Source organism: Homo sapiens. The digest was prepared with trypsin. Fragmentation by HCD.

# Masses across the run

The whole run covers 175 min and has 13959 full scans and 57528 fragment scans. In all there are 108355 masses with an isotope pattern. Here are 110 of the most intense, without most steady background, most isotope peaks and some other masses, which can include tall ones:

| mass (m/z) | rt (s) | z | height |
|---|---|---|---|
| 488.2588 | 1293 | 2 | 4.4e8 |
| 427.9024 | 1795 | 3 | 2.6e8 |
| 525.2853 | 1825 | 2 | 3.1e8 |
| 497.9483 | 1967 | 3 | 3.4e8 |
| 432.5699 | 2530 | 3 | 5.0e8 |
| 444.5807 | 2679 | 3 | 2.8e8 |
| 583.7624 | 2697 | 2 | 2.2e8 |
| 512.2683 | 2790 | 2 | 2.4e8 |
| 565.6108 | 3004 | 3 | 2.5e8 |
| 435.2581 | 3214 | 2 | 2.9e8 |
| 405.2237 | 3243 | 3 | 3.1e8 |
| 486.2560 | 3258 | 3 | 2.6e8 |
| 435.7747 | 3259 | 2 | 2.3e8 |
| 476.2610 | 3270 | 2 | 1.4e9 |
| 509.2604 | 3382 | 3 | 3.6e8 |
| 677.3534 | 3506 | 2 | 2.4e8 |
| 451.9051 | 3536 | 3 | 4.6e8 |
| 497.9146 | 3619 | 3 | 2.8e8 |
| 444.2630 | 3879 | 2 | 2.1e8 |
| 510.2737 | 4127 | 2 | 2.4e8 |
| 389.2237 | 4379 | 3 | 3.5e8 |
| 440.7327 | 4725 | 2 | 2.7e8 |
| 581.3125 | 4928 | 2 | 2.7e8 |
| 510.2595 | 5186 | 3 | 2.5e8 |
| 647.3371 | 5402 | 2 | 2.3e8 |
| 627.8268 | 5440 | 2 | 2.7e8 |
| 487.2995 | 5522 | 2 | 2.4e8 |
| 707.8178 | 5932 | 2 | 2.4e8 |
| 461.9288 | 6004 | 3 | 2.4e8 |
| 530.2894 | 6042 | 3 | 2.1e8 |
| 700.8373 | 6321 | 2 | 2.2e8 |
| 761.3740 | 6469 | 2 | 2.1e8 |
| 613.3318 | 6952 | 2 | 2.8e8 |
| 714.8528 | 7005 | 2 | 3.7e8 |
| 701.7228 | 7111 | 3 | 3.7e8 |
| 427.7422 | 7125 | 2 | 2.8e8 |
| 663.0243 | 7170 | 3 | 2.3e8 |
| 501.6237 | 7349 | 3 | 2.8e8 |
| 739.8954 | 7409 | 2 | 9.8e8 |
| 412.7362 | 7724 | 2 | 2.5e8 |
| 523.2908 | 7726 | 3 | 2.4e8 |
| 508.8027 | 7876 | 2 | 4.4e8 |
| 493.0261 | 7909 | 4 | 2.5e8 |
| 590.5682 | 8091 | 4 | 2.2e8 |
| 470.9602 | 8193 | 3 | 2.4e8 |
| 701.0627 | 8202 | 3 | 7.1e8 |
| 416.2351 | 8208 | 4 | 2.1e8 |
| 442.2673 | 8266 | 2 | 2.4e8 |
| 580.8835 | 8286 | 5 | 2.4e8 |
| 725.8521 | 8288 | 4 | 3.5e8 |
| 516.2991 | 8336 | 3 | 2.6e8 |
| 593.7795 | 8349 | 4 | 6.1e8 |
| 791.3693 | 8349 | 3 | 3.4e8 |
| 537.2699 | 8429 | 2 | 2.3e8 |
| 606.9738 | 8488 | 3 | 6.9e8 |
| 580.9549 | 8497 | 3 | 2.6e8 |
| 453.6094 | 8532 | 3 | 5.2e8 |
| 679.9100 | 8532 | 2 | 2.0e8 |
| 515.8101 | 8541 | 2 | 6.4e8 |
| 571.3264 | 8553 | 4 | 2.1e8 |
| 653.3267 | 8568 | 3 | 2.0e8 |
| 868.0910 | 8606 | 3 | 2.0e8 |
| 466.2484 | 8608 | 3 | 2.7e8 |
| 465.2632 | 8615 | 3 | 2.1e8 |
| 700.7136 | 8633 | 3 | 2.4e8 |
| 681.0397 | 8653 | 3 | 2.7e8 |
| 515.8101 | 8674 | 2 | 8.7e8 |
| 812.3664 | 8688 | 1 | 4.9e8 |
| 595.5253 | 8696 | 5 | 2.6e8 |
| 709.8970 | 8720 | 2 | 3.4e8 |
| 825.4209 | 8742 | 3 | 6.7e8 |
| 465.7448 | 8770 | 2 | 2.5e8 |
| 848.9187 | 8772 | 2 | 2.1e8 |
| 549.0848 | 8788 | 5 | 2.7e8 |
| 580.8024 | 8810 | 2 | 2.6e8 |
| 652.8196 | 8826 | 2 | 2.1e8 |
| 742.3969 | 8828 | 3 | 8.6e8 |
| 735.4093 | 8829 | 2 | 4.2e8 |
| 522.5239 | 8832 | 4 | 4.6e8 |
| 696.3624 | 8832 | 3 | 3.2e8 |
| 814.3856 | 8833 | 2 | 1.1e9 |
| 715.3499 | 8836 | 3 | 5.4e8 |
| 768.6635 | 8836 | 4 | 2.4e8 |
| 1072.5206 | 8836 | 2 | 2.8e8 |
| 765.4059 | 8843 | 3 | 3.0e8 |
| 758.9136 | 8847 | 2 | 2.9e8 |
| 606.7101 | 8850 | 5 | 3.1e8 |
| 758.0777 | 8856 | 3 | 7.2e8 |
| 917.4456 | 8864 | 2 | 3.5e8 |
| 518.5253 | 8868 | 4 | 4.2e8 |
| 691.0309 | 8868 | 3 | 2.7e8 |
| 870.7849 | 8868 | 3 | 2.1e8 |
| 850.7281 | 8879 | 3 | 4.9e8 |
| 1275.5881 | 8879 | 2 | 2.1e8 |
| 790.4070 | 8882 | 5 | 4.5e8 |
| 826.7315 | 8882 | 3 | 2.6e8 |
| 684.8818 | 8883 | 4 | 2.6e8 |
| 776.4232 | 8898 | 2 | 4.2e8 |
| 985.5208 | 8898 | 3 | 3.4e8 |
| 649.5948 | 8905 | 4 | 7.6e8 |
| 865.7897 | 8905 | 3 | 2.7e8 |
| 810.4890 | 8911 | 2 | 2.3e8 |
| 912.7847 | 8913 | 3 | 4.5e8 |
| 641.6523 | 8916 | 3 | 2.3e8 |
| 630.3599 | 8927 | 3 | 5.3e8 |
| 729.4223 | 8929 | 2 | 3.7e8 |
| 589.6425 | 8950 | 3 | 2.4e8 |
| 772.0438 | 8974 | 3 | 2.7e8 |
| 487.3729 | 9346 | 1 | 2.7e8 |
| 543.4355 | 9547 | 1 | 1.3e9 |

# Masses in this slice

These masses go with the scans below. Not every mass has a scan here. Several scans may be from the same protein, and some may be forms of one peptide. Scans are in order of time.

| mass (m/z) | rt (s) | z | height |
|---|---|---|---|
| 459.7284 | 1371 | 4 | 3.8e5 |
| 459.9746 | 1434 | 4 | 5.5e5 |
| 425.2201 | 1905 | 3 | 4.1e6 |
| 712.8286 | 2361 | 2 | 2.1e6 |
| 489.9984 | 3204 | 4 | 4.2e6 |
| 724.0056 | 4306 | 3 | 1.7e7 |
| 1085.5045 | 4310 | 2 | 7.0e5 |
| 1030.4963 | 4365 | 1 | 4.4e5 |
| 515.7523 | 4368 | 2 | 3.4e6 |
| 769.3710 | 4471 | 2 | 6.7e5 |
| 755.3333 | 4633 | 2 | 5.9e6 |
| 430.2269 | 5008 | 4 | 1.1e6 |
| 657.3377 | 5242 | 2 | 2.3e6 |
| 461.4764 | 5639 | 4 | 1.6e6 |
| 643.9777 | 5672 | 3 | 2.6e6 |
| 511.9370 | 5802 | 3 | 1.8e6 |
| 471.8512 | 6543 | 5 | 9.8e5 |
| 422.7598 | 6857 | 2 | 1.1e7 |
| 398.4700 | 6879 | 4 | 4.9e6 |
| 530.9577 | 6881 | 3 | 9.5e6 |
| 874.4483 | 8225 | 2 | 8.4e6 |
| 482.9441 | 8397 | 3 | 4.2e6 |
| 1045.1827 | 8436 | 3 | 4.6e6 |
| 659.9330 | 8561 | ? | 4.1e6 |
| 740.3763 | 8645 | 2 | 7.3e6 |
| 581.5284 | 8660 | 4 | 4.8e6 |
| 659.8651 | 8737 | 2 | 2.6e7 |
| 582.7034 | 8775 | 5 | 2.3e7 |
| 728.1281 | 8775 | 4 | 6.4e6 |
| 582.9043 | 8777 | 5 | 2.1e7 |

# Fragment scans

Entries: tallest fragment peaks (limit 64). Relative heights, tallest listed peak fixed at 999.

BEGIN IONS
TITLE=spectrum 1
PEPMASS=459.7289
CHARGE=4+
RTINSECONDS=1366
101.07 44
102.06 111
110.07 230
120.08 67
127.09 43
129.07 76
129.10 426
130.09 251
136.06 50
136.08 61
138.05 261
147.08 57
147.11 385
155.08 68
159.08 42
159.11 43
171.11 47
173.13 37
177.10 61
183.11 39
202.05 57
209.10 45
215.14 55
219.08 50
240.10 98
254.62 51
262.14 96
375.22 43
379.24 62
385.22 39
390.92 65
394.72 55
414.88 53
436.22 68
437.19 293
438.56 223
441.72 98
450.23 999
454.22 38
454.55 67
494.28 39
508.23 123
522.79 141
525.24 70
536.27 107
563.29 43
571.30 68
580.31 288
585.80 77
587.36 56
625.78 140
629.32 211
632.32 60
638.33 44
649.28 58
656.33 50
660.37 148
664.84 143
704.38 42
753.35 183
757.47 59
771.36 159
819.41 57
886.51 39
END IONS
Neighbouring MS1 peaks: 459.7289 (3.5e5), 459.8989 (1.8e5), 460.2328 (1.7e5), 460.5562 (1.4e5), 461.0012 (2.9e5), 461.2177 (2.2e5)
Marked peaks: [(102.06, "immonium E"), (110.07, "immonium H"), (129.10, "y1-H2O"), (130.09, "y1-NH3"), (147.11, "y1"), (209.10, "b2"), (254.62, "b5++"), (437.19, "b4"), (508.23, "b5"), (536.27, "y9++"), (629.32, "y11++"), (664.84, "y12++")]
Best hit: HANNAASVHRAAESC[+57.0215]IK (confidence 0.90)
From: Cannabinoid receptor 1 (CNR1, P21554)

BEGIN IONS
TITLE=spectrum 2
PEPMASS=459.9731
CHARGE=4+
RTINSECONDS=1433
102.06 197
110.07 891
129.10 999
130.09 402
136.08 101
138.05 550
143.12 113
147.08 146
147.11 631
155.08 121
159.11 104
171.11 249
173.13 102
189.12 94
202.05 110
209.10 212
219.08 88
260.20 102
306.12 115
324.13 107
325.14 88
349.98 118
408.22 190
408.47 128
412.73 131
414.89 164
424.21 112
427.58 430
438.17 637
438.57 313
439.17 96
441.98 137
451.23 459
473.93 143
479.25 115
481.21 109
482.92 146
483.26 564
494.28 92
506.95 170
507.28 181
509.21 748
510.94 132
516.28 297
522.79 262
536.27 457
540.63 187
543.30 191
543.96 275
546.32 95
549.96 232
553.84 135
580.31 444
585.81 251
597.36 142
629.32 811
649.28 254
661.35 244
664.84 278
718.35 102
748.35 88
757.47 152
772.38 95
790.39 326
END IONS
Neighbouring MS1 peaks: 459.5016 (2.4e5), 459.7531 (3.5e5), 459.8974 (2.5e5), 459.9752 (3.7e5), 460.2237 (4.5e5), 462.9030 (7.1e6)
Compared with scan 1, this peptide measures about 0.98 Da heavier. The peaks in common include that scan's b2, y1, y9++, y11++ and y12++. Shifted by that mass: scan 1's b4 to 438.17, b5 to 509.21.
Marked peaks: [(102.06, "immonium E"), (110.07, "immonium H"), (129.10, "y1-H2O"), (130.09, "y1-NH3"), (147.11, "y1"), (209.10, "b2"), (260.20, "y2"), (306.12, "b3-H2O"), (324.13, "b3"), (325.14, "b7-H2O++"), (438.17, "b4"), (509.21, "b5"), (536.27, "y9++"), (585.81, "y10++"), (629.32, "y11++"), (664.84, "y12++")]
Best hit: HAN[+0.9840]NAASVHRAAESC[+57.0215]IK (confidence 0.85); HANN[+0.9840]AASVHRAAESC[+57.0215]IK (confidence 0.10)
From: Cannabinoid receptor 1 (CNR1, P21554)

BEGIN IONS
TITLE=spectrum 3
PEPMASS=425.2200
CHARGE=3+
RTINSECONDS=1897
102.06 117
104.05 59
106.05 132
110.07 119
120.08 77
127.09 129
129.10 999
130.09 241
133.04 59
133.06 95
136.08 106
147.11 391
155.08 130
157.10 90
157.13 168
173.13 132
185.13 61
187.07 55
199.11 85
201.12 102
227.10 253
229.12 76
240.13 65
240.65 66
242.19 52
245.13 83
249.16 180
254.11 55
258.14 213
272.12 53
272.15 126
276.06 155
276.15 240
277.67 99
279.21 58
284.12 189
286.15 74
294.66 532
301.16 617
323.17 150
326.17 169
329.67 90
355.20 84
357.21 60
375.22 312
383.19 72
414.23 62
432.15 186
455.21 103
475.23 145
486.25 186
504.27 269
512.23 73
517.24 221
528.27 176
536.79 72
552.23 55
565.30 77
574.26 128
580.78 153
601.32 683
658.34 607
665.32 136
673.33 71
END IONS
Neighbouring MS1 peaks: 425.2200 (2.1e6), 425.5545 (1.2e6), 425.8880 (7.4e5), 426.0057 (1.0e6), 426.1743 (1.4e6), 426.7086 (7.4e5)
Marked peaks: [(102.06, "immonium E"), (127.09, "internal-GP-CO"), (129.10, "y1-H2O"), (130.09, "y1-NH3"), (133.04, "immonium C(cam)"), (147.11, "y1"), (155.08, "internal-GP"), (157.10, "internal-VG"), (199.11, "internal-PE-CO"), (201.12, "internal-EV-CO"), (227.10, "internal-PE"), (229.12, "internal-EV"), (242.19, "b2"), (258.14, "y2-H2O"), (276.06, "internal-DC[+57.0215]"), (276.15, "y2"), (284.12, "internal-GPE"), (301.16, "y5++"), (326.17, "internal-PEV"), (329.67, "y6++"), (357.21, "b3"), (375.22, "y3"), (383.19, "internal-VGPE"), (432.15, "internal-DC[+57.0215]VG"), (455.21, "internal-PEVE"), (486.25, "y4-H2O"), (504.27, "y4"), (517.24, "b4"), (580.78, "y10++"), (601.32, "y5"), (658.34, "y6"), (673.33, "b6")]
Best hit: LKDC[+57.0215]VGPEVEK (confidence 0.99)
From: Phosphoglycerate kinase 1 (PGK1, P00558)

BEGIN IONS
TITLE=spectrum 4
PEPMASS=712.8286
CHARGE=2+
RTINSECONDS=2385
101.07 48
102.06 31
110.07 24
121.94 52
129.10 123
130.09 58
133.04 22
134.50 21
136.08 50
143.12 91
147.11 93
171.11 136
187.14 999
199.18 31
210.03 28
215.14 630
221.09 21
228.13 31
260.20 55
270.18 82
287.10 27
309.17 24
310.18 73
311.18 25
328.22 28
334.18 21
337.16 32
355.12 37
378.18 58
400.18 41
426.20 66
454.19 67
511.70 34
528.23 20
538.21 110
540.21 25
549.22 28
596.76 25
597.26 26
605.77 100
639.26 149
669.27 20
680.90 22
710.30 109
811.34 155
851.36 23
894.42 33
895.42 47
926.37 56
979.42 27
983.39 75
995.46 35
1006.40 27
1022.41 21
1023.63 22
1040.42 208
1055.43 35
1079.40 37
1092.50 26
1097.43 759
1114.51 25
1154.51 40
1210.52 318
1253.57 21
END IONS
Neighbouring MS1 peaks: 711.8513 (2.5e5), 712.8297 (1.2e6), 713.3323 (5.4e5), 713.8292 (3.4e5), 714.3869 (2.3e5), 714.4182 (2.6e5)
Marked peaks: [(129.10, "y1-H2O"), (130.09, "y1-NH3"), (133.04, "immonium C(cam)"), (143.12, "internal-IG-CO"), (147.11, "y1"), (171.11, "internal-IG"), (187.14, "a2"), (215.14, "b2"), (228.13, "internal-IGG"), (287.10, "internal-GGGD"), (328.22, "b3"), (378.18, "y3"), (511.70, "y10-H2O++"), (538.21, "y4"), (540.21, "y11-H2O++"), (549.22, "y11++"), (596.76, "y12-H2O++"), (597.26, "y12-H2O++ isotope"), (605.77, "y12++"), (639.26, "y5"), (710.30, "y6"), (811.34, "y7"), (926.37, "y8"), (983.39, "y9"), (1022.41, "y10-H2O"), (1040.42, "y10"), (1097.43, "y11"), (1210.52, "y12")]
Best hit: TIIGGGDTATC[+57.0215]C[+57.0215]AK (confidence 0.99)
From: Phosphoglycerate kinase 1 (PGK1, P00558)

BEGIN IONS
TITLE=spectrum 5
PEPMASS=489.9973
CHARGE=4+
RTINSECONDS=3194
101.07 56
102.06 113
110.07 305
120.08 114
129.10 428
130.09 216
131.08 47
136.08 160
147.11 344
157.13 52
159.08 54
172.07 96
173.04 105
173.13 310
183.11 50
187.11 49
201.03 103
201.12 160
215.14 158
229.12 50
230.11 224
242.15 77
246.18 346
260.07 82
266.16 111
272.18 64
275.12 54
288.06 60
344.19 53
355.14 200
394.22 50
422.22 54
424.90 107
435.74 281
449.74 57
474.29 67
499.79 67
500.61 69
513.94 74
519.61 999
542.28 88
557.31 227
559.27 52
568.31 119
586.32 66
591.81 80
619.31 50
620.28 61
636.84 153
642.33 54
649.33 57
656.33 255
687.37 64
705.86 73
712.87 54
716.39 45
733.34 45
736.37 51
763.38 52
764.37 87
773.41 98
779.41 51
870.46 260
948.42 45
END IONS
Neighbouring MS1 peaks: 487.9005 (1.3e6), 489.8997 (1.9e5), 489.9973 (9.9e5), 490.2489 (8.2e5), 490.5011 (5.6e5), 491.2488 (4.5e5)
Marked peaks: no ion series assigned
Best hit: none found

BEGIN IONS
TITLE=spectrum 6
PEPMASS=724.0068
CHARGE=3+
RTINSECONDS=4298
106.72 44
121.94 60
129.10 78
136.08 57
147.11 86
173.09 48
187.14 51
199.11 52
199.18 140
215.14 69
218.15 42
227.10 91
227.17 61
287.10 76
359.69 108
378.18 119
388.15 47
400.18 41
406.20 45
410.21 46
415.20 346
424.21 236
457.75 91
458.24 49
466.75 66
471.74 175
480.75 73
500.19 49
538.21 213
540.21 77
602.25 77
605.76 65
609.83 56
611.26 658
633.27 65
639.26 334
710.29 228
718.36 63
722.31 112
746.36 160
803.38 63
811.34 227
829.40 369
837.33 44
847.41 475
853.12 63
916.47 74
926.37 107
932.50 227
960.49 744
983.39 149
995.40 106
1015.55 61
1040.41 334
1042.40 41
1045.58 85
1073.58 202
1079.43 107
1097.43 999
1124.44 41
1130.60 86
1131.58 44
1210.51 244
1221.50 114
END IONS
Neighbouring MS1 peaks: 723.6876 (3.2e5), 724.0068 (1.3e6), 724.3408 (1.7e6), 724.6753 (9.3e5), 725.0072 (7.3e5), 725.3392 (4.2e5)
Against scan 4, this peptide measures about 745.36 Da heavier. Shared peaks include scan 4's y6, y7, y8, y9, y10, y11, y12 and y12++. Shifted by that mass: that scan's b2 to 960.49 (b9 here), b3 to 1073.58 (b10 here).
Marked peaks: [(129.10, "y1-H2O"), (147.11, "y1"), (173.09, "b2"), (187.14, "internal-IT-CO"), (199.18, "internal-II-CO"), (215.14, "internal-IT"), (218.15, "y2"), (227.17, "internal-II"), (287.10, "internal-GGGD"), (378.18, "y3"), (415.20, "b8-H2O++"), (424.21, "b8++"), (471.74, "b9-H2O++"), (480.75, "b9++"), (538.21, "y4"), (540.21, "y11-H2O++"), (605.76, "y12++"), (633.27, "b6"), (639.26, "y5"), (710.29, "y6"), (718.36, "a7"), (746.36, "b7"), (811.34, "y7"), (829.40, "b8-H2O"), (847.41, "b8"), (926.37, "y8"), (932.50, "a9"), (960.49, "b9"), (983.39, "y9"), (1040.41, "y10"), (1045.58, "a10"), (1073.58, "b10"), (1079.43, "y11-H2O"), (1097.43, "y11"), (1130.60, "b11"), (1210.51, "y12")]
Best hit: ATSRGC[+57.0215]ITIIGGGDTATC[+57.0215]C[+57.0215]AK (confidence 0.99)
From: Phosphoglycerate kinase 1 (PGK1, P00558)

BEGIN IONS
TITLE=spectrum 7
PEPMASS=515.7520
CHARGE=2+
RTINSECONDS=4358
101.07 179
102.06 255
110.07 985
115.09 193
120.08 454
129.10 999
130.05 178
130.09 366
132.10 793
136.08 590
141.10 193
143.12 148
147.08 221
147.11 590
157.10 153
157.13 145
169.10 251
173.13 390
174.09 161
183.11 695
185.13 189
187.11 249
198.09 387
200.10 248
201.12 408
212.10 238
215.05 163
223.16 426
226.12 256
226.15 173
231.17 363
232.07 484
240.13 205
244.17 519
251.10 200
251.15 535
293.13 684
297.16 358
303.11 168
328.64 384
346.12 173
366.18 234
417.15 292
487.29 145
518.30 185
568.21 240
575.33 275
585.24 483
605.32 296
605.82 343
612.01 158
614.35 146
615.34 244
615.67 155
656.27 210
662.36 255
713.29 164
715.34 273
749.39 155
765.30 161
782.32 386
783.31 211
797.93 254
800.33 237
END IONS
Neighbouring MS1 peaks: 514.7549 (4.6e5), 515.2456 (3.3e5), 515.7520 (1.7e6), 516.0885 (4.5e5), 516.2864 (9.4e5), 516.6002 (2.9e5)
Marked peaks: [(132.10, "y1"), (200.10, "internal-AAG"), (231.17, "y2"), (232.07, "b2"), (240.13, "internal-PAA"), (297.16, "internal-PAAG"), (303.11, "b3"), (346.12, "internal-C[+57.0215]AN"), (417.15, "b4"), (568.21, "b6-NH3"), (585.24, "b6"), (614.35, "y7"), (782.32, "b9-H2O"), (783.31, "b9-NH3"), (800.33, "b9")]
Best hit: AC[+57.0215]ANPAAGSVI (confidence 0.99)
From: Phosphoglycerate kinase 1 (PGK1, P00558)

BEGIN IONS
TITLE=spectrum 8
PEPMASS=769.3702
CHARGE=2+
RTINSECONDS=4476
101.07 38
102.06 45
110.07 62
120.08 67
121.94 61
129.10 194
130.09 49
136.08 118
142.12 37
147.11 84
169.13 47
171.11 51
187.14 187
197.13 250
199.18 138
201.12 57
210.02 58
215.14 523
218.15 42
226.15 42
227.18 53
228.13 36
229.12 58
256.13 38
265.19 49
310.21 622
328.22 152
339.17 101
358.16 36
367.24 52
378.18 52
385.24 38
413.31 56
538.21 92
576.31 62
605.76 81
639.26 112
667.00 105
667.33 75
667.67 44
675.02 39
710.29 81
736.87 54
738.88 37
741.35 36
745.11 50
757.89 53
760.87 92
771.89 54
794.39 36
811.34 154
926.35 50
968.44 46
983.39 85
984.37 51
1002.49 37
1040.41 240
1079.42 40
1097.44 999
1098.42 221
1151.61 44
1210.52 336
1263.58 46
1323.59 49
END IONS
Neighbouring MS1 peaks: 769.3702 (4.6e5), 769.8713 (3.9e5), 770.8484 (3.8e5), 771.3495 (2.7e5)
Relative to scan 4, this peptide measures about 113.08 Da heavier. Recurring here: that scan's y5, y6, y7, y9, y10, y11, y12 and y12++. Moved by the same mass: scan 4's b2 to 328.22 (b3 here).
Marked peaks: [(129.10, "y1-H2O"), (130.09, "y1-NH3"), (147.11, "y1"), (171.11, "internal-IG"), (187.14, "a2"), (197.13, "b2-H2O"), (199.18, "internal-II-CO"), (201.12, "y2-NH3"), (215.14, "b2"), (218.15, "y2"), (227.18, "internal-II"), (228.13, "internal-IGG"), (310.21, "b3-H2O"), (328.22, "b3"), (378.18, "y3"), (385.24, "internal-TIIG"), (538.21, "y4"), (605.76, "y12++"), (639.26, "y5"), (710.29, "y6"), (760.87, "precursor-NH3++"), (811.34, "y7"), (983.39, "y9"), (1040.41, "y10"), (1079.42, "y11-H2O"), (1097.44, "y11"), (1210.52, "y12"), (1323.59, "y13")]
Best hit: ITIIGGGDTATC[+57.0215]C[+57.0215]AK (confidence 0.99)
From: Phosphoglycerate kinase 1 (PGK1, P00558)

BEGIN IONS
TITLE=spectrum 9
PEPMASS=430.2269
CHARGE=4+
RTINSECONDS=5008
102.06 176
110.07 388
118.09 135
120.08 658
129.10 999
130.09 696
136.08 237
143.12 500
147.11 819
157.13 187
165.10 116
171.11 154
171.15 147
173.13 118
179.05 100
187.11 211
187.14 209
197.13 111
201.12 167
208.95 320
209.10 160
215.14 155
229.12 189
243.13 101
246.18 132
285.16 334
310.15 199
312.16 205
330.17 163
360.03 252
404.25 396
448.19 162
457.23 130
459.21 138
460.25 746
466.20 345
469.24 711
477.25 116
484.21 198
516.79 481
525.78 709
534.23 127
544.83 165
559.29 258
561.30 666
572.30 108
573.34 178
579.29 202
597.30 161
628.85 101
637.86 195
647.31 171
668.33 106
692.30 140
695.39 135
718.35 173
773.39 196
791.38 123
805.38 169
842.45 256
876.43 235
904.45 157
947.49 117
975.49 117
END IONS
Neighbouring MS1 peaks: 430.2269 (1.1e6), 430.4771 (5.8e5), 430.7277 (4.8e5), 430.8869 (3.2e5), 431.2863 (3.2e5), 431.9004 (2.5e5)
Marked peaks: [(110.07, "immonium H"), (120.08, "immonium F"), (129.10, "y1-H2O"), (130.09, "y1-NH3"), (147.11, "y1"), (246.18, "y2"), (310.15, "b3"), (404.25, "y4"), (466.20, "b5-H2O"), (469.24, "y8++"), (484.21, "b5"), (525.78, "y9++"), (534.23, "internal-FRDD"), (561.30, "y10++"), (579.29, "b6-H2O"), (597.30, "b6"), (668.33, "b7")]
Best hit: TAHSSLALFRDDTGVK (confidence 0.99)
From: SPRY domain-containing protein 4 (SPRYD4, Q8WW59)

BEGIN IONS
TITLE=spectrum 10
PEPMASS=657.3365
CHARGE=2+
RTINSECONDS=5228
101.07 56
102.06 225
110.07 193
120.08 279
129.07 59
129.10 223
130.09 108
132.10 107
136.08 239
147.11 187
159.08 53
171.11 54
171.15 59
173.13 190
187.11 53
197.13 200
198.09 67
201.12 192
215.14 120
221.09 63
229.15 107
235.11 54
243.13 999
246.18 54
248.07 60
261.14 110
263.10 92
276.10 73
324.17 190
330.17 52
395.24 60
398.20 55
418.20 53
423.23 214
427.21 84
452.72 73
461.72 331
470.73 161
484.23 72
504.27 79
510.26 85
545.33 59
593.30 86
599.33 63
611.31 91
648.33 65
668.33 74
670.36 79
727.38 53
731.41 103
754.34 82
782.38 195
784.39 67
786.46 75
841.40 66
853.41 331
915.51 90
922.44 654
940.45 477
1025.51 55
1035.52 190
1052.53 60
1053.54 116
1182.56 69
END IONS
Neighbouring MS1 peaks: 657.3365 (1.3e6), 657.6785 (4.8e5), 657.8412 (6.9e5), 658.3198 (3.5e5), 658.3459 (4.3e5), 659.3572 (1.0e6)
Marked peaks: [(101.07, "internal-GA-CO"), (102.06, "immonium E"), (110.07, "immonium H"), (129.07, "internal-GA"), (132.10, "y1"), (159.08, "internal-TG"), (173.13, "internal-SL-CO"), (187.11, "b2"), (201.12, "internal-SL"), (243.13, "y2-H2O"), (261.14, "y2"), (324.17, "b3"), (330.17, "internal-SLE"), (395.24, "a4"), (418.20, "b10-H2O++"), (423.23, "b4"), (427.21, "b10++"), (461.72, "b11-H2O++"), (470.73, "b11++"), (510.26, "b5"), (593.30, "b6-H2O"), (611.31, "b6"), (648.33, "precursor-H2O++"), (668.33, "b7"), (782.38, "b9"), (853.41, "b10"), (922.44, "b11-H2O"), (940.45, "b11"), (1035.52, "b12-H2O"), (1053.54, "b12"), (1182.56, "b13")]
Best hit: VSHVSTGGGASLEL (confidence 0.99)
From: Phosphoglycerate kinase 1 (PGK1, P00558) (or a close relative)

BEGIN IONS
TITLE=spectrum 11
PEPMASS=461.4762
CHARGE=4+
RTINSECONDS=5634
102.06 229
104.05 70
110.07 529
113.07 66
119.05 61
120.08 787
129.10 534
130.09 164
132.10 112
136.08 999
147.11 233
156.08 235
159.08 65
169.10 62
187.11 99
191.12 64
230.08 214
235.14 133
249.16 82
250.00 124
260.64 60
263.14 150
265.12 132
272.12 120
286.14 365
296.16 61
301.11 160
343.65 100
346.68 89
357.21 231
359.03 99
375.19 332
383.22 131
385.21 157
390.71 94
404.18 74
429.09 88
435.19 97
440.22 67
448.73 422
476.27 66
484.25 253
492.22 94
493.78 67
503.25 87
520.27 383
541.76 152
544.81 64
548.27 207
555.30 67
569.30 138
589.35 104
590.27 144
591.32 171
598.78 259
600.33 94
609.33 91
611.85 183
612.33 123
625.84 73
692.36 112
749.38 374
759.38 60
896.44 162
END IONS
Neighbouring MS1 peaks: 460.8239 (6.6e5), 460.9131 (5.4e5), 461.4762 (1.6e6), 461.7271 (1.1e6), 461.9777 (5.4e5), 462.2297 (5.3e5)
Marked peaks: [(110.07, "immonium H"), (120.08, "immonium F"), (136.08, "immonium Y"), (156.08, "y1"), (159.08, "internal-GT"), (230.08, "internal-ND"), (235.14, "internal-VY-CO"), (260.64, "y4++"), (263.14, "internal-VY"), (272.12, "internal-GDV"), (286.14, "b3"), (296.16, "y5++"), (301.11, "internal-NDA"), (346.68, "y6++"), (357.21, "a4"), (375.19, "y7++"), (383.22, "y3"), (385.21, "b4"), (435.19, "internal-GDVY"), (448.73, "y8++"), (484.25, "y9++"), (520.27, "y4"), (541.76, "y10++"), (548.27, "b5"), (590.27, "y11-NH3++"), (591.32, "y5"), (598.78, "y11++"), (692.36, "y6"), (749.38, "y7"), (896.44, "y8")]
Best hit: LGDVYVNDAFGTAHRAH (confidence 0.99)
From: Phosphoglycerate kinase 1 (PGK1, P00558) (or a close relative)

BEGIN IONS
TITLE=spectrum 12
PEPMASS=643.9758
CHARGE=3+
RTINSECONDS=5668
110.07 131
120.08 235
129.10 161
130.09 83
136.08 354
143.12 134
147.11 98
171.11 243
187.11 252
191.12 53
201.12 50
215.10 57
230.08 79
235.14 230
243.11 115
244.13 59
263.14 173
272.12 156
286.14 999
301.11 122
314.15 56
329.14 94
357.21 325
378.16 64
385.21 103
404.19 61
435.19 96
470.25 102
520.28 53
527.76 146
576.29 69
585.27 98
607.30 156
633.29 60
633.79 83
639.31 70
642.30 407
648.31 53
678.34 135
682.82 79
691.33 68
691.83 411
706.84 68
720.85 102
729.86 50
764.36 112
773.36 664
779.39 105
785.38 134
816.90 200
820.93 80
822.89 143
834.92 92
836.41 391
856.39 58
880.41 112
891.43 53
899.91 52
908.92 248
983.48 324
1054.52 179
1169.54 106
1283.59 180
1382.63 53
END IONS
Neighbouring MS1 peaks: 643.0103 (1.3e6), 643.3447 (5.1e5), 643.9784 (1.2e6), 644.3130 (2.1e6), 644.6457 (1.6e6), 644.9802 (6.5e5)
Relative to scan 11, this peptide measures about 87.03 Da heavier. Recurring here: scan 11's b3 and b4. Moved by the same mass: scan 11's y1 to 243.11 (y2 here), y3 to 470.25 (y4 here), y4 to 607.30 (y5 here), y5 to 678.34 (y6 here), y6 to 779.39 (y7 here).
Marked peaks: [(110.07, "immonium H"), (120.08, "immonium F"), (136.08, "immonium Y"), (143.12, "a2"), (171.11, "b2"), (187.11, "internal-DV-CO"), (215.10, "internal-DV"), (230.08, "internal-ND"), (235.14, "internal-VY-CO"), (243.11, "y2"), (263.14, "internal-VY"), (272.12, "internal-GDV"), (286.14, "b3"), (301.11, "internal-NDA"), (314.15, "y3"), (329.14, "internal-VND"), (357.21, "a4"), (378.16, "internal-DVY"), (385.21, "b4"), (435.19, "internal-GDVY"), (470.25, "y4"), (527.76, "y10++"), (585.27, "y11++"), (607.30, "y5"), (633.29, "y12-H2O++"), (633.79, "y12-NH3++"), (642.30, "y12++"), (678.34, "y6"), (682.82, "y13-H2O++"), (691.83, "y13++"), (764.36, "y14-H2O++"), (773.36, "y14++"), (779.39, "y7"), (822.89, "y15++"), (836.41, "y8"), (880.41, "y16++"), (899.91, "y17-H2O++"), (908.92, "y17++"), (983.48, "y9"), (1054.52, "y10"), (1169.54, "y11"), (1283.59, "y12")]
Best hit: LGDVYVNDAFGTAHRAHS (confidence 0.99)
From: Phosphoglycerate kinase 1 (PGK1, P00558) (or a close relative)

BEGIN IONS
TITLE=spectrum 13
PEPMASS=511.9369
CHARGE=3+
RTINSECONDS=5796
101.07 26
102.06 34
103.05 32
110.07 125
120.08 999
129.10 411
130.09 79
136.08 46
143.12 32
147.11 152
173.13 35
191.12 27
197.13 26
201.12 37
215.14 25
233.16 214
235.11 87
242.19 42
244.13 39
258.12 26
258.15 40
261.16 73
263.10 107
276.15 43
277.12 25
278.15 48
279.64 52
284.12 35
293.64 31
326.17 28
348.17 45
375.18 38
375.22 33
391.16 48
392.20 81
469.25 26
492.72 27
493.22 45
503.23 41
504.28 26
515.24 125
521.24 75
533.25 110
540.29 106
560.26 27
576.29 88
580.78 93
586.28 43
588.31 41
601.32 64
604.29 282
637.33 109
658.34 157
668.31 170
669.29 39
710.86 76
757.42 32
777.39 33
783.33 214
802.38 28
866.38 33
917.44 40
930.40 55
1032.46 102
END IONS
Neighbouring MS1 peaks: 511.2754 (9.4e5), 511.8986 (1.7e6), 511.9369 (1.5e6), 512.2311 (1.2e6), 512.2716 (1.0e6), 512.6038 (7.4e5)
Compared with scan 3, the neutral mass is about 260.15 Da heavier. The peaks in common include that scan's y1, y2, y5, y6 and y10++. Shifted by that mass: that scan's b4 to 777.39 (b6 here).
Marked peaks: [(102.06, "immonium E"), (120.08, "immonium F"), (129.10, "y1-H2O"), (130.09, "y1-NH3"), (147.11, "y1"), (233.16, "a2"), (242.19, "internal-LK"), (244.13, "internal-KD"), (258.15, "y2-H2O"), (261.16, "b2"), (276.15, "y2"), (284.12, "internal-GPE"), (326.17, "internal-PEV"), (503.23, "internal-KDC[+57.0215]V"), (504.28, "internal-FLKD"), (580.78, "y10++"), (601.32, "y5"), (637.33, "y11++"), (658.34, "y6"), (710.86, "y12++"), (777.39, "b6"), (917.44, "y8"), (1032.46, "y9")]
Best hit: LFLKDC[+57.0215]VGPEVEK (confidence 0.99)
From: Phosphoglycerate kinase 1 (PGK1, P00558)

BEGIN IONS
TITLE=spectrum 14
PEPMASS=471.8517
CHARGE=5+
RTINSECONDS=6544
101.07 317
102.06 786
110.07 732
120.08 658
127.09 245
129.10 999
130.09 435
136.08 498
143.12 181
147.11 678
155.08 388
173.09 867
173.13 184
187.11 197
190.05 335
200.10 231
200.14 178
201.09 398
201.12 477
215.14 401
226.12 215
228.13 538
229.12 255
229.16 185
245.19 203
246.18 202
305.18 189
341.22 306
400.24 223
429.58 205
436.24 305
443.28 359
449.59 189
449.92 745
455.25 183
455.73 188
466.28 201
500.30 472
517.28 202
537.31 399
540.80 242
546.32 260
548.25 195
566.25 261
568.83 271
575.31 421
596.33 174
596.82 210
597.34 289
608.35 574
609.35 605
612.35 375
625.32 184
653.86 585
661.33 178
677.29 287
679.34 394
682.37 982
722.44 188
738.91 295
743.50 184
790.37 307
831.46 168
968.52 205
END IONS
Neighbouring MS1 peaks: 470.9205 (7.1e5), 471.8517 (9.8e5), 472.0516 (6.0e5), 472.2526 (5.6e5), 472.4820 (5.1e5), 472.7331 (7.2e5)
Marked peaks: [(101.07, "immonium Q"), (102.06, "immonium E"), (110.07, "immonium H"), (129.10, "y1-H2O"), (130.09, "y1-NH3"), (147.11, "y1"), (173.09, "a2"), (201.09, "b2"), (229.16, "y2-NH3"), (246.18, "y2"), (341.22, "internal-GILG"), (436.24, "y12+++"), (455.25, "y13+++"), (546.32, "y5"), (596.33, "y11-H2O++"), (596.82, "y11-NH3++"), (653.86, "y12++"), (661.33, "b19+++"), (682.37, "y13++"), (738.91, "y14++"), (831.46, "y8"), (968.52, "y9")]
Best hit: AEEEHLGILGPQLHADVGDKVK (confidence 0.90)
From: Ceruloplasmin (CP, P00450)

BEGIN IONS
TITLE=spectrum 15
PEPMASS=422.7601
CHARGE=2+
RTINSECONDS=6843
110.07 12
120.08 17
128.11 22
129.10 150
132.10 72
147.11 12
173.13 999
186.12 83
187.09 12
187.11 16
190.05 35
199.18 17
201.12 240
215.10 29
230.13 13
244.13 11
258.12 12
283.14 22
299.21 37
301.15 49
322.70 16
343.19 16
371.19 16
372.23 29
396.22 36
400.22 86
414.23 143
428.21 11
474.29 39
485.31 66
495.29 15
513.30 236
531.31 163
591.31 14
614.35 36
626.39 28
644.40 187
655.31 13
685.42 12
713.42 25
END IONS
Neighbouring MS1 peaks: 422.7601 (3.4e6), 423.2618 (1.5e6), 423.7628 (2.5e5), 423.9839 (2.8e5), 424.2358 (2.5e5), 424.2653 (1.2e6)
Marked peaks: [(132.10, "y1"), (173.13, "a2"), (186.12, "internal-GK"), (187.11, "internal-DV-CO"), (201.12, "b2"), (215.10, "internal-DV"), (244.13, "internal-KD"), (299.21, "internal-LGK"), (301.15, "internal-GKD"), (322.70, "y6++"), (343.19, "internal-KDV"), (400.22, "internal-GKDV"), (414.23, "internal-LGKD"), (474.29, "y4"), (513.30, "y5-H2O"), (531.31, "y5"), (614.35, "b6"), (626.39, "y6-H2O"), (644.40, "y6"), (685.42, "a7"), (713.42, "b7")]
Best hit: SLLGKDVL (confidence 0.98)
From: Phosphoglycerate kinase 1 (PGK1, P00558) (or a close relative)

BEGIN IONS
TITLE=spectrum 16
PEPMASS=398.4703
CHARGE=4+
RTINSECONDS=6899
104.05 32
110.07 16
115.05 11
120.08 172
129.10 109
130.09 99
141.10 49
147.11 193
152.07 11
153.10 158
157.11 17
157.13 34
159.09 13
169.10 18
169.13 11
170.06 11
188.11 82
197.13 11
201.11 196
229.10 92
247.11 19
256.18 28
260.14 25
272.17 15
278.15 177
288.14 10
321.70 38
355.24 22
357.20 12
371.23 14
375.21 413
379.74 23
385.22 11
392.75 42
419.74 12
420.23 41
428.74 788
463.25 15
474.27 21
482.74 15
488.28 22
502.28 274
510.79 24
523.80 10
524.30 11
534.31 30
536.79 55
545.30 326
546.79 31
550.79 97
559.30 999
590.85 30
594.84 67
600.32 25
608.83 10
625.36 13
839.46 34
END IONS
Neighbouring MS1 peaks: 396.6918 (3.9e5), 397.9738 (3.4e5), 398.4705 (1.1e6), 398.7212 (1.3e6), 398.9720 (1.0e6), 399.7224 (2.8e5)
Marked peaks: [(104.05, "immonium M"), (120.08, "b2-NH3++"), (129.10, "y1-H2O"), (130.09, "y1-NH3"), (147.11, "y1"), (169.13, "internal-VP-CO"), (188.11, "y3++"), (197.13, "internal-VP"), (201.11, "internal-PM-CO"), (229.10, "internal-PM"), (256.18, "b2"), (260.14, "y2-H2O"), (278.15, "y2"), (321.70, "b5++"), (355.24, "b3"), (357.20, "y3-H2O"), (371.23, "b6++"), (375.21, "y3"), (419.74, "b7-H2O++"), (420.23, "b7-NH3++"), (428.74, "b7++"), (474.27, "y4"), (502.28, "b8++"), (550.79, "b9-NH3++"), (559.30, "b9++"), (600.32, "b10-NH3++"), (608.83, "b10++"), (625.36, "b5-NH3"), (839.46, "b7-NH3")]
Best hit: RVVMRVDFNVPMK (confidence 0.99)
From: Phosphoglycerate kinase 1 (PGK1, P00558)

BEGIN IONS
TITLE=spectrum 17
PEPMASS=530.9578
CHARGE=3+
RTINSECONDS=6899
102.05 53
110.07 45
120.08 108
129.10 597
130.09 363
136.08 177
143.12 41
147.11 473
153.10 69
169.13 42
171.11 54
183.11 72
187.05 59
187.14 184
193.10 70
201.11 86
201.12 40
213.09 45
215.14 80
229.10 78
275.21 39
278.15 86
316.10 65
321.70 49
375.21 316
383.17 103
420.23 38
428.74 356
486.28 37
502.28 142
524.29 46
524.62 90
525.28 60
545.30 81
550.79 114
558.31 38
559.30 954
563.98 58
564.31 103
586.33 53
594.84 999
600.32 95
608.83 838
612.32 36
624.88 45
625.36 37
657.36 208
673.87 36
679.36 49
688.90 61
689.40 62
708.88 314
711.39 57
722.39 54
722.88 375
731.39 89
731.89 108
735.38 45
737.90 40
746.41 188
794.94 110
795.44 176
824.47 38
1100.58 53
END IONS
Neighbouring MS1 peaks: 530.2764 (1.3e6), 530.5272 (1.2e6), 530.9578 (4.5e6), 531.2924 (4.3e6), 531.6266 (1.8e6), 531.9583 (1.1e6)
Same neutral mass as scan 16, at another charge and at about the same time. Recurring here: scan 16's b5++, b7++, b8++, b9++, b10++, y1, y2 and y3.
Marked peaks: [(120.08, "b2-NH3++"), (129.10, "y1-H2O"), (130.09, "y1-NH3"), (147.11, "y1"), (201.11, "internal-PM-CO"), (229.10, "internal-PM"), (278.15, "y2"), (321.70, "b5++"), (375.21, "y3"), (420.23, "b7-NH3++"), (428.74, "b7++"), (486.28, "b4"), (502.28, "b8++"), (525.28, "precursor-NH3+++"), (550.79, "b9-NH3++"), (559.30, "b9++"), (600.32, "b10-NH3++"), (608.83, "b10++"), (625.36, "b5-NH3"), (657.36, "b11++"), (708.88, "y12-H2O++"), (722.88, "b12++"), (735.38, "y6")]
Best hit: RVVMRVDFNVPMK (confidence 0.99)
From: Phosphoglycerate kinase 1 (PGK1, P00558)

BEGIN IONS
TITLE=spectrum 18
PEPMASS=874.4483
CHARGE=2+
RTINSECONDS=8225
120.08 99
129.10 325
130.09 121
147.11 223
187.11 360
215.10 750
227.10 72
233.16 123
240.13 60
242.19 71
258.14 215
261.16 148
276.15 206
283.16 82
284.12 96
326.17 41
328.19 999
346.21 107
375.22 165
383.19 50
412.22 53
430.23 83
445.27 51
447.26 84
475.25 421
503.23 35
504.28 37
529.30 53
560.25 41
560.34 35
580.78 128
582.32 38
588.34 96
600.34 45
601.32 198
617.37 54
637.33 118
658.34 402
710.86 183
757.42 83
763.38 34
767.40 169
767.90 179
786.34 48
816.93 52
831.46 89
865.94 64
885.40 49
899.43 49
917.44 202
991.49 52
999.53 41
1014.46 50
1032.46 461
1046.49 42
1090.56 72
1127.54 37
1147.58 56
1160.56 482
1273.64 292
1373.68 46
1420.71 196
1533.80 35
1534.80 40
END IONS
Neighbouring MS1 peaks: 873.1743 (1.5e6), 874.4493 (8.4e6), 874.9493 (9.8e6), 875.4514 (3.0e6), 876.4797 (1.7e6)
Compared with scan 13, the neutral mass is about 214.09 Da heavier. Recurring here: scan 13's y2, y5, y6, y8, y9, y10++, y11++ and y12++. Moved by the same mass: that scan's b2 to 475.25 (b4 here), b6 to 991.49 (b8 here).
Marked peaks: [(120.08, "immonium F"), (129.10, "y1-H2O"), (130.09, "y1-NH3"), (147.11, "y1"), (187.11, "a2"), (215.10, "b2"), (227.10, "internal-PE"), (233.16, "internal-LF-CO"), (242.19, "internal-LK"), (258.14, "y2-H2O"), (261.16, "internal-LF"), (276.15, "y2"), (284.12, "internal-GPE"), (326.17, "internal-PEV"), (328.19, "b3"), (375.22, "y3"), (383.19, "internal-VGPE"), (447.26, "a4"), (475.25, "b4"), (503.23, "internal-KDC[+57.0215]V"), (504.28, "internal-FLKD"), (560.34, "a5"), (580.78, "y10++"), (588.34, "b5"), (601.32, "y5"), (637.33, "y11++"), (658.34, "y6"), (710.86, "y12++"), (767.40, "y13++"), (767.90, "y13++ isotope"), (816.93, "y14++"), (831.46, "b7"), (865.94, "precursor-NH3++"), (899.43, "y8-H2O"), (917.44, "y8"), (991.49, "b8"), (1014.46, "y9-H2O"), (1032.46, "y9"), (1090.56, "b9"), (1147.58, "b10"), (1160.56, "y10"), (1273.64, "y11"), (1373.68, "b12"), (1420.71, "y12"), (1533.80, "y13"), (1534.80, "y13 isotope")]
Best hit: DVLFLKDC[+57.0215]VGPEVEK (confidence 0.99)
From: Phosphoglycerate kinase 1 (PGK1, P00558)

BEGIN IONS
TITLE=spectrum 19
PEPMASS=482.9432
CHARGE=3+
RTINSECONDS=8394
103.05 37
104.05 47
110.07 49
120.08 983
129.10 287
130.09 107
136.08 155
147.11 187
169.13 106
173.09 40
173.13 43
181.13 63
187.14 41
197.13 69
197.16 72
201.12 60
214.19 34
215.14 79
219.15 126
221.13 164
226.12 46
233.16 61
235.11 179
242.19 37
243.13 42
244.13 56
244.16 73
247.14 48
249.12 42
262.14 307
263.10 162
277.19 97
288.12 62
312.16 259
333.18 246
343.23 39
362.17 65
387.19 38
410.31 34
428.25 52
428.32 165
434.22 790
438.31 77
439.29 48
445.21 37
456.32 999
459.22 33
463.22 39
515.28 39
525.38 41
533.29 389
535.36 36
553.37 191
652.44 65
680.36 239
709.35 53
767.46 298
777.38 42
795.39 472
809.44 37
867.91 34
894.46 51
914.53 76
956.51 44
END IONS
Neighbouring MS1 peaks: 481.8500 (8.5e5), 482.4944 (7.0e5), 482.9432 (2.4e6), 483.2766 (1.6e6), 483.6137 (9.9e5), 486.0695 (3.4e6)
Marked peaks: [(120.08, "immonium F"), (129.10, "y1-H2O"), (130.09, "y1-NH3"), (147.11, "y1"), (169.13, "internal-PV-CO"), (173.09, "internal-TA"), (173.13, "internal-VT-CO"), (187.14, "internal-IT-CO"), (197.13, "internal-PV"), (201.12, "internal-VT"), (214.19, "a2"), (215.14, "internal-IT"), (219.15, "internal-FV-CO"), (235.11, "internal-DF-CO"), (242.19, "b2"), (244.13, "y2-H2O"), (247.14, "internal-FV"), (262.14, "y2"), (263.10, "internal-DF"), (277.19, "b5++"), (288.12, "internal-TAD"), (312.16, "internal-PVD"), (333.18, "y3"), (343.23, "b3"), (362.17, "internal-VDF"), (387.19, "internal-VTAD"), (428.32, "a4"), (434.22, "y4"), (438.31, "b4-H2O"), (439.29, "b4-NH3"), (456.32, "b4"), (459.22, "internal-PVDF"), (463.22, "internal-DFVT"), (515.28, "y5-H2O"), (525.38, "a5"), (533.29, "y5"), (535.36, "b5-H2O"), (553.37, "b5"), (652.44, "b6"), (680.36, "y6"), (767.46, "b7"), (777.38, "y7-H2O"), (795.39, "y7"), (894.46, "y8"), (914.53, "b8")]
Best hit: KITLPVDFVTADK (confidence 0.99)
From: Phosphoglycerate kinase 1 (PGK1, P00558)

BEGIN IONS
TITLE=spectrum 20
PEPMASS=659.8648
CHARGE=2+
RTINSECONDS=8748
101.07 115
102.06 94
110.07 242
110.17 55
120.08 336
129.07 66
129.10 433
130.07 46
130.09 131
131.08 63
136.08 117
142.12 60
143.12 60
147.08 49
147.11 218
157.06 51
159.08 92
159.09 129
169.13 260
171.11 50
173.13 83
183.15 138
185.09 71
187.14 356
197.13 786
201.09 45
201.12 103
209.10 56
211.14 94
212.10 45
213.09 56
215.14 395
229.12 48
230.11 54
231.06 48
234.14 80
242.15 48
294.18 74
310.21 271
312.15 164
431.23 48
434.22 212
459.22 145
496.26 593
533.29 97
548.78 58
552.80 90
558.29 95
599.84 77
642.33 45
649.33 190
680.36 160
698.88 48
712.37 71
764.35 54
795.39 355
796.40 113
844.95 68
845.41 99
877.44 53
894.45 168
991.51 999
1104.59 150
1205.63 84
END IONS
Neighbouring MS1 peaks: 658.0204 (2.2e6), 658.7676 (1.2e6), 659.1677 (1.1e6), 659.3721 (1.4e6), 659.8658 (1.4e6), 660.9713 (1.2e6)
Relative to scan 19, this peptide measures about 128.09 Da lighter. Shared peaks include that scan's y1, y4, y5, y6, y7 and y8. Shifted by that mass: that scan's b3 to 215.14 (b2 here).
Marked peaks: [(120.08, "immonium F"), (129.10, "y1-H2O"), (130.09, "y1-NH3"), (147.11, "y1"), (173.13, "internal-VT-CO"), (183.15, "internal-LP-CO"), (187.14, "a2"), (197.13, "b2-H2O"), (201.12, "internal-VT"), (211.14, "internal-LP"), (215.14, "b2"), (310.21, "b3-H2O"), (312.15, "internal-PVD"), (434.22, "y4"), (459.22, "internal-PVDF"), (496.26, "y9++"), (533.29, "y5"), (552.80, "y10++"), (558.29, "internal-PVDFV"), (680.36, "y6"), (795.39, "y7"), (894.45, "y8"), (991.51, "y9"), (1104.59, "y10"), (1205.63, "y11")]
Best hit: ITLPVDFVTADK (confidence 0.99)
From: Phosphoglycerate kinase 1 (PGK1, P00558)

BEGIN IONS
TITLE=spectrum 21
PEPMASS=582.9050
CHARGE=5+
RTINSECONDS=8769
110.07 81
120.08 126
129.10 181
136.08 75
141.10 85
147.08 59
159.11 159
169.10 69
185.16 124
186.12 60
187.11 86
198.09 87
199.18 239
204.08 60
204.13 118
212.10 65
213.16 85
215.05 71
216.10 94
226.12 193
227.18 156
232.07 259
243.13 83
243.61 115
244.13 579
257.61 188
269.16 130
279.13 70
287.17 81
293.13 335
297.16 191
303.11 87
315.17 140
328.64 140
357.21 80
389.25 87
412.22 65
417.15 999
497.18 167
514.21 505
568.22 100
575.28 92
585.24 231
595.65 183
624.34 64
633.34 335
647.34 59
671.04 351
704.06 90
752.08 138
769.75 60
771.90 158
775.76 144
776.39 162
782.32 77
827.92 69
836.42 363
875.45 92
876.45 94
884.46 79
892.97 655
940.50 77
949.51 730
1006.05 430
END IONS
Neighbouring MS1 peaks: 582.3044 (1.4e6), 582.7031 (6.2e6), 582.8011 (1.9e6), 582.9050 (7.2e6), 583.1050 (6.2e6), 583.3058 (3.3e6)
Marked peaks: [(110.07, "immonium H"), (120.08, "immonium F"), (129.10, "y1-H2O"), (141.10, "internal-PA-CO"), (169.10, "internal-PA"), (185.16, "internal-VI-CO"), (186.12, "y2-H2O"), (187.11, "y2-NH3"), (198.09, "internal-AGS-H2O"), (199.18, "internal-IL-CO"), (204.08, "a2"), (204.13, "y2"), (212.10, "internal-NP"), (213.16, "internal-VI"), (216.10, "internal-AGS"), (226.12, "internal-GSV-H2O"), (227.18, "internal-IL"), (232.07, "b2"), (243.13, "internal-LE"), (244.13, "internal-GSV"), (297.16, "internal-PAAG"), (303.11, "b3"), (315.17, "y6-H2O++"), (357.21, "internal-GSVI"), (389.25, "y4"), (417.15, "b4"), (497.18, "b5-NH3"), (514.21, "b5"), (568.22, "b6-NH3"), (585.24, "b6"), (595.65, "y15+++"), (633.34, "y16+++"), (647.34, "y6"), (671.04, "y17+++"), (704.06, "y18+++"), (752.08, "y20+++"), (771.90, "y13++"), (775.76, "y21+++"), (782.32, "b9-H2O"), (827.92, "y14-NH3++"), (836.42, "y14++"), (875.45, "y8"), (876.45, "y8 isotope"), (884.46, "y15-NH3++"), (892.97, "y15++"), (940.50, "b18-H2O++"), (949.51, "b18++"), (1006.05, "y17++")]
Best hit: AC[+57.0215]ANPAAGSVILLENLRFHVEEEGKGK at M+1 (confidence 0.99)
From: Phosphoglycerate kinase 1 (PGK1, P00558)

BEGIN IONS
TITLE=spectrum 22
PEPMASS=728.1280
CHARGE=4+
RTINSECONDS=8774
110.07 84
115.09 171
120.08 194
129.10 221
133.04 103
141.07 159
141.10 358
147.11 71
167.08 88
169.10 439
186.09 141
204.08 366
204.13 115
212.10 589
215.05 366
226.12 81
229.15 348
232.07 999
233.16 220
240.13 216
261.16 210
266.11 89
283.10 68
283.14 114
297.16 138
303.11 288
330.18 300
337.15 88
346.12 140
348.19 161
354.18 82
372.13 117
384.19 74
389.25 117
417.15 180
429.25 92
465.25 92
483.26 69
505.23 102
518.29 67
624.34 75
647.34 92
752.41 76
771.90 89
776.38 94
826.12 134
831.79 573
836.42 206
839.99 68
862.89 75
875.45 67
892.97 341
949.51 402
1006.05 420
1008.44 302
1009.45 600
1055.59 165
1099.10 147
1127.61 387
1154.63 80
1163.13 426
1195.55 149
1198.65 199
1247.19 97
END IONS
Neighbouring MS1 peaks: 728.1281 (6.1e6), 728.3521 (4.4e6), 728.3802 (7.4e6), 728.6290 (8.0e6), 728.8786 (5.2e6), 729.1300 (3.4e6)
Compared with scan 7, this peptide measures about 1878.99 Da heavier. The peaks in common include scan 7's b2, b3 and b4.
Marked peaks: [(110.07, "immonium H"), (120.08, "immonium F"), (129.10, "y1-H2O"), (133.04, "immonium C(cam)"), (141.10, "internal-PA-CO"), (147.11, "y1"), (169.10, "internal-PA"), (186.09, "internal-AN"), (204.08, "a2"), (204.13, "y2"), (212.10, "internal-NP"), (232.07, "b2"), (240.13, "internal-PAA"), (283.14, "internal-ANP"), (297.16, "internal-PAAG"), (303.11, "b3"), (346.12, "internal-C[+57.0215]AN"), (354.18, "internal-ANPA"), (384.19, "internal-PAAGS"), (389.25, "y4"), (417.15, "b4"), (483.26, "internal-PAAGSV"), (518.29, "y5"), (647.34, "y6"), (771.90, "y13++"), (776.38, "y7"), (831.79, "y23+++"), (836.42, "y14++"), (875.45, "y8"), (892.97, "y15++"), (949.51, "b18++"), (1006.05, "y17++"), (1055.59, "y18++"), (1099.10, "y19++"), (1127.61, "y20++"), (1154.63, "y21-NH3++"), (1163.13, "y21++"), (1198.65, "y22++")]
Best hit: AC[+57.0215]ANPAAGSVILLENLRFHVEEEGKGK (confidence 0.99)
From: Phosphoglycerate kinase 1 (PGK1, P00558)

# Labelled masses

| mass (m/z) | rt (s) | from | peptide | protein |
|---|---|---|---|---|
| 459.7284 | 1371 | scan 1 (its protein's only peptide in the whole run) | HANNAASVHRAAESC[+57.0215]IK | CNR1 (rests on one peptide) |
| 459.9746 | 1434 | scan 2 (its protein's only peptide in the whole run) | HAN[+0.9840]NAASVHRAAESC[+57.0215]IK (site uncertain) | CNR1 (rests on one peptide) |
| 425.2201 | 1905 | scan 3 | LKDC[+57.0215]VGPEVEK | PGK1 |
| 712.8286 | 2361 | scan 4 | TIIGGGDTATC[+57.0215]C[+57.0215]AK | PGK1 |
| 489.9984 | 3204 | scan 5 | not assigned | - |
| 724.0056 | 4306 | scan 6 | ATSRGC[+57.0215]ITIIGGGDTATC[+57.0215]C[+57.0215]AK | PGK1 |
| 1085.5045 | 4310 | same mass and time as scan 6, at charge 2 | ATSRGC[+57.0215]ITIIGGGDTATC[+57.0215]C[+57.0215]AK | PGK1 |
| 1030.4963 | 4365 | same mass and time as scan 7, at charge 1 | AC[+57.0215]ANPAAGSVI | PGK1 |
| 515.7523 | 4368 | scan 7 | AC[+57.0215]ANPAAGSVI | PGK1 |
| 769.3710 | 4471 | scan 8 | ITIIGGGDTATC[+57.0215]C[+57.0215]AK | PGK1 |
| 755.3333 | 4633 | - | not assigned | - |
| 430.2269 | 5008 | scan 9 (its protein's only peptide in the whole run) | TAHSSLALFRDDTGVK | SPRYD4 (rests on one peptide) |
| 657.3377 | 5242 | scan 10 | VSHVSTGGGASLEL | PGK1 (or a close relative) |
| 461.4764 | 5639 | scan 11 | LGDVYVNDAFGTAHRAH | PGK1 (or a close relative) |
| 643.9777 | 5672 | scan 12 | LGDVYVNDAFGTAHRAHS | PGK1 (or a close relative) |
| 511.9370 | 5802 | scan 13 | LFLKDC[+57.0215]VGPEVEK | PGK1 |
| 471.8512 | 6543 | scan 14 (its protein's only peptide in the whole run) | AEEEHLGILGPQLHADVGDKVK | CP (rests on one peptide) |
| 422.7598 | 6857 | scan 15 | SLLGKDVL | PGK1 (or a close relative) |
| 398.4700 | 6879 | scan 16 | RVVMRVDFNVPMK | PGK1 |
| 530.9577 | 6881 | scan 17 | RVVMRVDFNVPMK | PGK1 |
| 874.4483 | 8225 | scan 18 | DVLFLKDC[+57.0215]VGPEVEK | PGK1 |
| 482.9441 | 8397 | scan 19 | KITLPVDFVTADK | PGK1 |
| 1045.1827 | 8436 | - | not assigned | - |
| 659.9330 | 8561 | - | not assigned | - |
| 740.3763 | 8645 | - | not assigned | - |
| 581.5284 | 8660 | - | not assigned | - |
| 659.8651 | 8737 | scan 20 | ITLPVDFVTADK | PGK1 |
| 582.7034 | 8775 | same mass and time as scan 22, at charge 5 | AC[+57.0215]ANPAAGSVILLENLRFHVEEEGKGK | PGK1 |
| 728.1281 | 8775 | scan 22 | AC[+57.0215]ANPAAGSVILLENLRFHVEEEGKGK | PGK1 |
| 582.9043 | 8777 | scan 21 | AC[+57.0215]ANPAAGSVILLENLRFHVEEEGKGK at M+1 | PGK1 |

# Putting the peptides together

- Scans 3, 4, 6, 7, 8, 10, 11, 12, 13, 15, 16, 17, 18, 19, 20, 21 and 22: 15 peptides of Phosphoglycerate kinase 1 (PGK1, P00558). These scans cover residues 18-30, 87-133, 157-174, 279-291, 362-382 and 389-402 of its 417 residues. 4 of the peptides could also come from a close relative.